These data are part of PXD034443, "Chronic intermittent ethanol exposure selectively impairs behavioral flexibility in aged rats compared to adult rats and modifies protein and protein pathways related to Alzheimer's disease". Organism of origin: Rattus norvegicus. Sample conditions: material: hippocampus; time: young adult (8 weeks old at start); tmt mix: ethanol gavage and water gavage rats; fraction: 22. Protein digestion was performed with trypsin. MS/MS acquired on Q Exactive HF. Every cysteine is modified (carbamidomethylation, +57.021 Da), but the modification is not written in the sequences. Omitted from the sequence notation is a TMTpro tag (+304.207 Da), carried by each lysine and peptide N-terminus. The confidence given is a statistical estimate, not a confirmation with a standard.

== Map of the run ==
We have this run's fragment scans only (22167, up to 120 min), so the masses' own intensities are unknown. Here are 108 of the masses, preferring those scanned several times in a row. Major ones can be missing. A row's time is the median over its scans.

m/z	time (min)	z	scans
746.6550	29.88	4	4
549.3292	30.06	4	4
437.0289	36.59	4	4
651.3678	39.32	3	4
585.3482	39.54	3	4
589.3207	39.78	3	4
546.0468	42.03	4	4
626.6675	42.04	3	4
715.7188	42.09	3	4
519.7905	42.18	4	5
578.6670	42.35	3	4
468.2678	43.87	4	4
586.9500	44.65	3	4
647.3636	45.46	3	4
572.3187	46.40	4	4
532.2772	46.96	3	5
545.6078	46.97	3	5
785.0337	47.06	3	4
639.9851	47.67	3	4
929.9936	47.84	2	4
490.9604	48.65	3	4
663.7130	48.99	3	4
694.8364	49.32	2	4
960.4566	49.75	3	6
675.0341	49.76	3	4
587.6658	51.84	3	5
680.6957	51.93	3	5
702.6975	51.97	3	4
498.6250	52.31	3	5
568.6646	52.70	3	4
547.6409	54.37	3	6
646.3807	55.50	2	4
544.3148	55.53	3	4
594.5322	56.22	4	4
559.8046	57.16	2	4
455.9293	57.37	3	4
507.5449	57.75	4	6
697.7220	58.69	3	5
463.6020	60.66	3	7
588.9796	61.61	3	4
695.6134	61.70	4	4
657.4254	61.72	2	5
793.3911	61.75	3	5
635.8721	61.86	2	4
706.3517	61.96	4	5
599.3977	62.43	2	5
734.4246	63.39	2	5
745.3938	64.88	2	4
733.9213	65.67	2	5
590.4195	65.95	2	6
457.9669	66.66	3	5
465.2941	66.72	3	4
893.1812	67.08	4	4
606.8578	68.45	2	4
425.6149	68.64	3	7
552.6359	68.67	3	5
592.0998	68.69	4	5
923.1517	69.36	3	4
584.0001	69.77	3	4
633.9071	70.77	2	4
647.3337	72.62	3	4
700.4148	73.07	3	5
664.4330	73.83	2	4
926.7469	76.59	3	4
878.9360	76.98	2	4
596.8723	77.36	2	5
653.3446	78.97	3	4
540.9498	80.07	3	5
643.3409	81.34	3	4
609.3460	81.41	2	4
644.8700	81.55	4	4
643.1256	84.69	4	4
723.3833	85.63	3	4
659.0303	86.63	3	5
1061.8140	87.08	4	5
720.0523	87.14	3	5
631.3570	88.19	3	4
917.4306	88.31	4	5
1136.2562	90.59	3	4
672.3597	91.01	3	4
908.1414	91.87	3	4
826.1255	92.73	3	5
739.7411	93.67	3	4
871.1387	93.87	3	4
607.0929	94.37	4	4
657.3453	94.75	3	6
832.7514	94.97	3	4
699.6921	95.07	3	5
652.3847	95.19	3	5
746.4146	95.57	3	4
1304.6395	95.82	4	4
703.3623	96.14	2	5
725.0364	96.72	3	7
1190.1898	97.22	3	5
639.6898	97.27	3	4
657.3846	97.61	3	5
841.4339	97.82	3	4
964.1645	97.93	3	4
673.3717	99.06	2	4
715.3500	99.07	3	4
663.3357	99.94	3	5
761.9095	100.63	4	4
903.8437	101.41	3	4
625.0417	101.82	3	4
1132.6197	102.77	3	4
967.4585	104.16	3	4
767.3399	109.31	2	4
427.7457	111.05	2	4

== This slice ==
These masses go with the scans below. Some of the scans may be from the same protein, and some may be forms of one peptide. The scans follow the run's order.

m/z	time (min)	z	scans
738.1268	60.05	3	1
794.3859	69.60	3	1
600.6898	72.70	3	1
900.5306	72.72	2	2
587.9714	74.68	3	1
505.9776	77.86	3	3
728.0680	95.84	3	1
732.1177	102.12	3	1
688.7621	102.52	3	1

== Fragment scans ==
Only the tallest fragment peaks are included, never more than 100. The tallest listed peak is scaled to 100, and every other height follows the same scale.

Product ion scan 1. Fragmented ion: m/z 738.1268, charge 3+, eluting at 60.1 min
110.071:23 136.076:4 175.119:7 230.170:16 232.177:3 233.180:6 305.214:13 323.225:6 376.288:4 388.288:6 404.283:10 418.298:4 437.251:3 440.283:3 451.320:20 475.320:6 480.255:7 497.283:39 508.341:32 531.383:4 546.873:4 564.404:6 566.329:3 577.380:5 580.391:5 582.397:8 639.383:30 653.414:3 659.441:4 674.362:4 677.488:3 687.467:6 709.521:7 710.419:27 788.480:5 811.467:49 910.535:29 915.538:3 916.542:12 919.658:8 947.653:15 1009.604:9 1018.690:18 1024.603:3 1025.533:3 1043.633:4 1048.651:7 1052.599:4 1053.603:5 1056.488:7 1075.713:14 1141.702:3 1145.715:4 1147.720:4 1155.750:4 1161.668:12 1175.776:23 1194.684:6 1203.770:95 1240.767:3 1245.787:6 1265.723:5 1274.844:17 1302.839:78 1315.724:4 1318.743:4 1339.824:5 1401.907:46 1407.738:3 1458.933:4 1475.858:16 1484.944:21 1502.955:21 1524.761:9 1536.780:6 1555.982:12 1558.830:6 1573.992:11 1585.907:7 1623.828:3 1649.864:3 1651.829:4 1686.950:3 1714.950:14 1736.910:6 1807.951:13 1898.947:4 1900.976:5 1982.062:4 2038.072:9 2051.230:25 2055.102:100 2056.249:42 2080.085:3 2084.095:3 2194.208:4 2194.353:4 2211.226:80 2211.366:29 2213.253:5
Best candidate: KPIAGQVVTAMGK - confident, 99%
Peaks accounted for:
- y1 +K, 451.320
- y2 +G, 508.341
- y3 +M, 639.383
- y4 +A, 710.419
- y5 +T, 811.467
- y6 +V, 910.535
- y7 +V, 1009.604
- y9 +GQ, 1194.684
- y10 +A, 1265.723
- y12 +PI, 1475.858
- b3 +KPI, 947.653
- b4 +A, 1018.690
- b5 +G, 1075.713
- b6 +Q, 1203.770
- b7 +V, 1302.839
- b8 +V, 1401.907
- b9 +T, 1502.955
- b10 +A, 1573.992
- b9-H2O, 1484.944
- b10-H2O, 1555.982
- a1, 709.521
- a3, 919.658
- a6, 1175.776
- a7, 1274.844
- internal PIAGQV, 566.329
- intact tag, 305.214
Further peaks fit a co-eluting peptide: LIQEQHPEEELIK/3 at m/z 738.76, with b2 531.383, y2 564.404, b3 659.441, y3 677.488, b4 788.480, b5 916.542, b6 1053.603, y7 1161.668

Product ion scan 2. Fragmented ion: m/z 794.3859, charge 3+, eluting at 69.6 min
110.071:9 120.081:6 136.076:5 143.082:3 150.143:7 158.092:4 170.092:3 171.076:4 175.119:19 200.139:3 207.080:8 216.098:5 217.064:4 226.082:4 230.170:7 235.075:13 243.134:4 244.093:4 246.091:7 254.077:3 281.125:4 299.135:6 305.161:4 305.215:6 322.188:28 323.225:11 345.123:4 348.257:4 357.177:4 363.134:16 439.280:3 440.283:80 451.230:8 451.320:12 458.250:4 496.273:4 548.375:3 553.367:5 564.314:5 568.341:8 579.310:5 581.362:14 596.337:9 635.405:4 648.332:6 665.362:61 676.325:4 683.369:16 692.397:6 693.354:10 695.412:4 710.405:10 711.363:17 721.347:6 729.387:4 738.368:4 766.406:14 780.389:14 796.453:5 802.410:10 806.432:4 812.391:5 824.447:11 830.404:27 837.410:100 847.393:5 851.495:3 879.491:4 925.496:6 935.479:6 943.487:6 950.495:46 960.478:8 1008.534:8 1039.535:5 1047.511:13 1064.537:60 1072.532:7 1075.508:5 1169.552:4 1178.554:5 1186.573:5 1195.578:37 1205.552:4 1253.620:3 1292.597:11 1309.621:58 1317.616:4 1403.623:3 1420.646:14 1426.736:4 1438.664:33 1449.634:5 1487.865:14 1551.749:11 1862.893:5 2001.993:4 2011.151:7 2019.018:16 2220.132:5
Best candidate: M(ox)SQYLENMNIGDTIEFR - confident, 99%
Peaks accounted for:
- y1 +R, 175.119
- y2 +F, 322.188
- y3 +E, 451.230
- y4 +I, 564.314
- y5 +T, 665.362
- y6 +D, 780.389
- y7 +G, 837.410
- y8 +I, 950.495
- y9 +N, 1064.537
- y10 +M, 1195.578
- y11 +N, 1309.621
- y12 +E, 1438.664
- y13 +L, 1551.749
- b4, 830.404
- b5 +L, 943.487
- b6 +E, 1072.532
- b7 +N, 1186.573
- b8 +M, 1317.616
- y1-NH3, 158.092
- y2-NH3, 305.161
- y5-NH3, 648.332
- y9-NH3, 1047.511
- y10-NH3, 1178.554
- y11-NH3, 1292.597
- y12-H2O, 1420.646
- b4-CH4SO, 766.406
- b4-H2O, 812.391
- b5-CH4SO, 879.491
- b6-CH4SO, 1008.534
- b7-NH3, 1169.552
- b8-CH4SO, 1253.620
- a4, 802.410
- internal SQ, 216.098
- internal EN-H2O, 226.082
- internal LE, 243.134
- internal EN, 244.093
- internal NM, 246.091
- internal LEN, 357.177
- F immonium, 120.081
- Y immonium, 136.076
- intact tag, 305.215

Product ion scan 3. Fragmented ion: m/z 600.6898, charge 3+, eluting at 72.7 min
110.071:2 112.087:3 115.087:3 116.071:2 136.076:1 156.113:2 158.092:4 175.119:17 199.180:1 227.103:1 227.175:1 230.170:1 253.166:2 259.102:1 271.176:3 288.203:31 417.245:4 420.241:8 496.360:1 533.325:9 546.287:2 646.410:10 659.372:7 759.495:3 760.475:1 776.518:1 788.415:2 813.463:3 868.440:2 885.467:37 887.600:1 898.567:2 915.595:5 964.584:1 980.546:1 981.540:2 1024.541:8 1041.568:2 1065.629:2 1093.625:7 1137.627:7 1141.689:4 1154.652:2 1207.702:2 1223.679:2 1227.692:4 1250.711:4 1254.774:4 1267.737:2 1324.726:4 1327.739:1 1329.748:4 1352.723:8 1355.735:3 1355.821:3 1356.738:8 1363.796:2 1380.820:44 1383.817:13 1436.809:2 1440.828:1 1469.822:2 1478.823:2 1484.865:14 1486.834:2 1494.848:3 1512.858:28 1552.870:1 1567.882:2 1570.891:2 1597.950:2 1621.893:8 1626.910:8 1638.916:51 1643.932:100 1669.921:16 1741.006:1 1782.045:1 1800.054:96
Best candidate: DILLRPELEELR - confident, 99%
Peaks accounted for:
- y1 +R, 175.119
- y2 +L, 288.203
- y3 +E, 417.245
- y4 +E, 546.287
- y5 +L, 659.372
- y6 +E, 788.415
- y7 +P, 885.467
- y8 +R, 1041.568
- y9 +L, 1154.652
- y10 +L, 1267.737
- y11 +I, 1380.820
- b1 +D, 420.241
- b2 +I, 533.325
- b3 +L, 646.410
- b4 +L, 759.495
- b5 +R, 915.595
- b7 +PE, 1141.689
- b8 +L, 1254.774
- b9 +E, 1383.817
- b10 +E, 1512.858
- y1-NH3, 158.092
- y2-NH3, 271.176
- y7-NH3, 868.440
- y8-NH3, 1024.541
- y9-NH3, 1137.627
- y10-NH3, 1250.711
- y11-NH3, 1363.796
- b5-NH3, 898.567
- b10-H2O, 1494.848
- a5, 887.600
- a9, 1355.821
- a10, 1484.865
- prec, 1800.054
- internal IL-CO, 199.180
- internal PE, 227.103
- internal IL, 227.175
- internal ILLR, 496.360
- R-NH3 immonium, 112.087

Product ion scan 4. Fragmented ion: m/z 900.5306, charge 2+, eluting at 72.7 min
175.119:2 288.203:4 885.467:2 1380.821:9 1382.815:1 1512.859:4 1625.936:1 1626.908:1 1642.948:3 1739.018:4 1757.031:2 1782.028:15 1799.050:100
Same neutral mass as scan 3, at another charge and at about the same time. Shared peaks include scan 3's b10, y1, y2, y7 and y11.
Best candidate: DILLRPELEELR - fairly confident, 90%
Peaks accounted for:
- y1 +R, 175.119
- y2 +L, 288.203
- y7, 885.467
- y11, 1380.821
- b10, 1512.859
- b11 +L, 1625.936

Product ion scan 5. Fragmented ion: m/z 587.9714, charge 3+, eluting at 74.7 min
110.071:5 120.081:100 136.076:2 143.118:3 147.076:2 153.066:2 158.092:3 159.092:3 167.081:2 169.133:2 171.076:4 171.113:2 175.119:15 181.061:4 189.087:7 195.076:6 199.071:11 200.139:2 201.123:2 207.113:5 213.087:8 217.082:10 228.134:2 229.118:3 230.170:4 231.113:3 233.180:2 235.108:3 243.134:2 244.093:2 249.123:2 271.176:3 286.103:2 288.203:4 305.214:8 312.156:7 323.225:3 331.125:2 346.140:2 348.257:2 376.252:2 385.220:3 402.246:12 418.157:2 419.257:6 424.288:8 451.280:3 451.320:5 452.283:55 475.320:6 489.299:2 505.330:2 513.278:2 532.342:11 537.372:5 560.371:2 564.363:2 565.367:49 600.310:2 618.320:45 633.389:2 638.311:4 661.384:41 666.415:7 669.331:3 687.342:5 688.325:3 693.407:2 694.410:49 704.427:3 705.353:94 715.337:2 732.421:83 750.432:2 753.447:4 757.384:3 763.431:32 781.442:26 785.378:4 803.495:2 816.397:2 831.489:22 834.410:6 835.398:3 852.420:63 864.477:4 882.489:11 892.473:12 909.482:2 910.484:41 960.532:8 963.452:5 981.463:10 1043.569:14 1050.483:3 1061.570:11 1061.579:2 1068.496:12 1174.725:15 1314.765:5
Best candidate: FLESEFSSENLR - confident, 99%
Peaks accounted for:
- y1 +R, 175.119
- y2 +L, 288.203
- y3 +N, 402.246
- y5 +SE, 618.320
- y6 +S, 705.353
- y7 +F, 852.420
- y8 +E, 981.463
- y9 +S, 1068.496
- b1 +F, 452.283
- b2 +L, 565.367
- b3 +E, 694.410
- b4 +S, 781.442
- b5 +E, 910.484
- y1-NH3, 158.092
- y2-NH3, 271.176
- y3-NH3, 385.220
- y4-H2O, 513.278
- y5-H2O, 600.310
- y6-H2O, 687.342
- y6-NH3, 688.325
- y7-H2O, 834.410
- y7-NH3, 835.398
- y8-H2O, 963.452
- y9-H2O, 1050.483
- b4-H2O, 763.431
- b5-H2O, 892.473
- a1, 424.288
- a2, 537.372
- a3, 666.415
- a4, 753.447
- a5, 882.489
- internal ES-CO, 189.087
- internal ES-H2O, 199.071
- internal NL-CO, 200.139
- internal FS-CO, 207.113
- internal ES, 217.082
- internal NL, 228.134
- internal FS, 235.108
- internal LE, 243.134
- internal EN, 244.093
- internal SEN, 331.125
- internal SSEN, 418.157
- F immonium, 120.081
- intact tag, 305.214

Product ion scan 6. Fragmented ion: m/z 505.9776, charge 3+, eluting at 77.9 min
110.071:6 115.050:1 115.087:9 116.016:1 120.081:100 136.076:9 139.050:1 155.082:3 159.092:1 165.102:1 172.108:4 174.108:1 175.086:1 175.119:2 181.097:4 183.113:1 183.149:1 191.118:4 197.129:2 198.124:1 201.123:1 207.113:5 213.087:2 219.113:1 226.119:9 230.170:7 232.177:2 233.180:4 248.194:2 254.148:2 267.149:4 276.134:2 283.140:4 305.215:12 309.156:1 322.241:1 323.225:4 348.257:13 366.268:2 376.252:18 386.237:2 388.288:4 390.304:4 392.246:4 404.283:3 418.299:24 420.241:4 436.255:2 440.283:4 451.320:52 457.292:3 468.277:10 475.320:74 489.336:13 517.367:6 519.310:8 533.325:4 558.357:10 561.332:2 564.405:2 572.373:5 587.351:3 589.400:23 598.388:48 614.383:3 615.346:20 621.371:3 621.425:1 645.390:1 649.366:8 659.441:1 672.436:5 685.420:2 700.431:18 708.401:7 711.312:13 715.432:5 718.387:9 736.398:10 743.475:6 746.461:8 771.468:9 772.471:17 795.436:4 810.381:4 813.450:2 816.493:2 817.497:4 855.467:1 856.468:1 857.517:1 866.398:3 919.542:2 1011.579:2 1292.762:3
Best candidate: LGPQAFFK - confident, 99%
Peaks accounted for:
- y1 +K, 451.320
- y2 +F, 598.388
- y4 +AF, 816.493
- b1 +L, 418.299
- b2 +G, 475.320
- b3 +P, 572.373
- b4 +Q, 700.431
- b5 +A, 771.468
- a1, 390.304
- a4, 672.436
- a5, 743.475
- internal GP, 155.082
- internal AF-CO, 191.118
- internal PQ-CO, 198.124
- internal AF, 219.113
- internal PQ, 226.119
- internal GPQ, 283.140
- F immonium, 120.081
- intact tag, 305.215

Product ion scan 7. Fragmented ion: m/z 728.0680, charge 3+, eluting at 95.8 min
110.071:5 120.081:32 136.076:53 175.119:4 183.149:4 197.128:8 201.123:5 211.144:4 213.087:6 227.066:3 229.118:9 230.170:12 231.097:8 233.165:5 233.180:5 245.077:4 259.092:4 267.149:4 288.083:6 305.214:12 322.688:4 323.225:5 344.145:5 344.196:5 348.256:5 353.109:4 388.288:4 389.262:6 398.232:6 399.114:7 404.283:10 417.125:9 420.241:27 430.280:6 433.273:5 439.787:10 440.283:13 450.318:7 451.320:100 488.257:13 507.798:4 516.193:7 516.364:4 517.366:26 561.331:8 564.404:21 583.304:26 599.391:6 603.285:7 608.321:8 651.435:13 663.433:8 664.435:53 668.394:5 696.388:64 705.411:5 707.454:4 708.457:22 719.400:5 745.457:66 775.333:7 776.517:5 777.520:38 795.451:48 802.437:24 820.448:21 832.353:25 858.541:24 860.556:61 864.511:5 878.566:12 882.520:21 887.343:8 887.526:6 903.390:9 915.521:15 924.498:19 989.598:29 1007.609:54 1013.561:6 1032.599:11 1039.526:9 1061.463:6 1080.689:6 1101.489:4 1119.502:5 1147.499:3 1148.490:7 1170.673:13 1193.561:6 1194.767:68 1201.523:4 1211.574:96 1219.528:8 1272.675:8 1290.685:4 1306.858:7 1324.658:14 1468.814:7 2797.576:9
Best candidate: N(deam)YIVEDGDIIFFK - confident, 99%
Peaks accounted for:
- y1 +K, 451.320
- y3 +FF, 745.457
- y4 +I, 858.541
- b1 +N(deam), 420.241
- b2 +Y, 583.304
- b3 +I, 696.388
- b4 +V, 795.451
- b5 +E, 924.498
- b6 +D, 1039.526
- b8 +GD, 1211.574
- b9 +I, 1324.658
- b8-H2O, 1193.561
- a3, 668.394
- internal DGD, 288.083
- internal VED, 344.145
- internal EDGD, 417.125
- F immonium, 120.081
- Y immonium, 136.076
- intact tag, 305.214

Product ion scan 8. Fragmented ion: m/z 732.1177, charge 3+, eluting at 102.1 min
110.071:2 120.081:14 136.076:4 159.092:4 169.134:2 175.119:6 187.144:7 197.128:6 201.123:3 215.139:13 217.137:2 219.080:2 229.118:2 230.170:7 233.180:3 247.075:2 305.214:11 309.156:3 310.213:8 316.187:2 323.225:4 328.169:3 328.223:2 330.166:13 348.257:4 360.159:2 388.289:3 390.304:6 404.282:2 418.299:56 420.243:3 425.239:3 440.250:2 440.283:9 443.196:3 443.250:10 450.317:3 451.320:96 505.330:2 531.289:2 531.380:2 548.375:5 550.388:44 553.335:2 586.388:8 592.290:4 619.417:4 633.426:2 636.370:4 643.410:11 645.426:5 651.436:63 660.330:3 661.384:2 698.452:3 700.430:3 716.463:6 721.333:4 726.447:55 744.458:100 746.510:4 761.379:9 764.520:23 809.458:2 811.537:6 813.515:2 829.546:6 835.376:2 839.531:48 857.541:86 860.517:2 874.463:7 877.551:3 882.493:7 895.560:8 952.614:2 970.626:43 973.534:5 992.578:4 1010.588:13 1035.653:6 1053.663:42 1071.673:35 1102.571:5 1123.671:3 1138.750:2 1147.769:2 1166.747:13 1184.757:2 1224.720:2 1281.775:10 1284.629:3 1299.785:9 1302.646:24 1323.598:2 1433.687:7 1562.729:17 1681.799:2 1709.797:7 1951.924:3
Best candidate: IPAGTILTLDMLTVK - confident, 99%
Peaks accounted for:
- y1 +K, 451.320
- y2 +V, 550.388
- y3 +T, 651.436
- y4 +L, 764.520
- y5 +M, 895.560
- y6 +D, 1010.588
- y7 +L, 1123.671
- y8 +T, 1224.720
- b1 +I, 418.299
- b3 +PA, 586.388
- b4 +G, 643.410
- b5 +T, 744.458
- b6 +I, 857.541
- b7 +L, 970.626
- b8 +T, 1071.673
- b9 +L, 1184.757
- b10 +D, 1299.785
- y3-H2O, 633.426
- y4-H2O, 746.510
- y5-H2O, 877.551
- y6-H2O, 992.578
- y7-H2O++, 553.335
- b6-H2O, 839.531
- b7-H2O, 952.614
- b8-H2O, 1053.663
- b9-H2O, 1166.747
- b10-H2O, 1281.775
- a1, 390.304
- a5, 716.463
- a6, 829.546
- prec-NH3+++, 726.447
- internal TI-CO, 187.144
- internal TI-H2O, 197.128
- internal TV, 201.123
- internal TI, 215.139
- internal DM-CO, 219.080
- internal LD, 229.118
- internal DM, 247.075
- internal TIL-H2O, 310.213
- internal TIL, 328.223
- internal TLD, 330.166
- internal LDM, 360.159
- internal PAGTI, 440.250
- internal LTLD, 443.250
- intact tag, 305.214

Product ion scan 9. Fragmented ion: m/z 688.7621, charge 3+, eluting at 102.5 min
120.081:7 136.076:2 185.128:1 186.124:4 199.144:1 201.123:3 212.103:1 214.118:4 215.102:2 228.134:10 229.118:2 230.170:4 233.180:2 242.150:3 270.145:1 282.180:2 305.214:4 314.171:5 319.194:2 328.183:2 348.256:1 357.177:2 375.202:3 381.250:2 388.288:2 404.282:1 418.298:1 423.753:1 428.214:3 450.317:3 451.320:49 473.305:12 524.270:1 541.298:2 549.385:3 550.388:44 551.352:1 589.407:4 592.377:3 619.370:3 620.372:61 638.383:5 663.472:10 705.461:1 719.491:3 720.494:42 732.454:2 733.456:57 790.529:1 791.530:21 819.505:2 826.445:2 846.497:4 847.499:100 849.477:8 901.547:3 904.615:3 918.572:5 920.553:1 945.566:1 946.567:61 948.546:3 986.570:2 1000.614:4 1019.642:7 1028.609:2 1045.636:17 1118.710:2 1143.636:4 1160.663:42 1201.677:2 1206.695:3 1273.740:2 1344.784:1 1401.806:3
Best candidate: PAFLNVVDIAGLVK - confident, 99%
Peaks accounted for:
- y1 +K, 451.320
- y2 +V, 550.388
- y3 +L, 663.472
- y4 +G, 720.494
- y5 +A, 791.530
- y6 +I, 904.615
- y7 +D, 1019.642
- y8 +V, 1118.710
- b2 +PA, 473.305
- b3 +F, 620.372
- b4 +L, 733.456
- b5 +N, 847.499
- b6 +V, 946.567
- b7 +V, 1045.636
- b8 +D, 1160.663
- b9 +I, 1273.740
- b10 +A, 1344.784
- b11 +G, 1401.806
- b7-NH3, 1028.609
- b8-NH3, 1143.636
- a3, 592.377
- a4, 705.461
- a5, 819.505
- a6, 918.572
- internal IA, 185.128
- internal NV-CO, 186.124
- internal VV, 199.144
- internal DI-CO, 201.123
- internal NV, 214.118
- internal VD, 215.102
- internal LN, 228.134
- internal DI, 229.118
- internal IAG, 242.150
- internal VVD, 314.171
- internal DIAG, 357.177
- internal FLN, 375.202
- internal NVVD, 428.214
- F immonium, 120.081
- intact tag, 305.214

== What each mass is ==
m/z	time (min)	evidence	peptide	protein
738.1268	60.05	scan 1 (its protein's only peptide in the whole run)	KPIAGQVVTAMGK	Pxn (rests on one peptide)
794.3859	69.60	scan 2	M(ox)SQYLENMNIGDTIEFR	Cyb5r3
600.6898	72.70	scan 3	DILLRPELEELR	Cyb5r3
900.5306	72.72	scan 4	DILLRPELEELR	Cyb5r3
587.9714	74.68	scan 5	FLESEFSSENLR	Rgs7
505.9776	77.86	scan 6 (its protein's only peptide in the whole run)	LGPQAFFK	Slc25a10 (rests on one peptide)
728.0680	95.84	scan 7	N(deam)YIVEDGDIIFFK	Ola1
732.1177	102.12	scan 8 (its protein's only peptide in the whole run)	IPAGTILTLDMLTVK	Nans (rests on one peptide)
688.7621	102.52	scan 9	PAFLNVVDIAGLVK	Ola1

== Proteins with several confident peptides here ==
- Scans 2, 3 and 4: 2 peptides of NADH-cytochrome b5 reductase 3 (Cyb5r3, P20070). These scans cover residues 127-143 and 215-226 of its 301 residues.
- Scans 7 and 9: 2 peptides of Obg-like ATPase 1 (Ola1, A0JPJ7). These scans cover residues 85-98 and 374-386 of its 396 residues.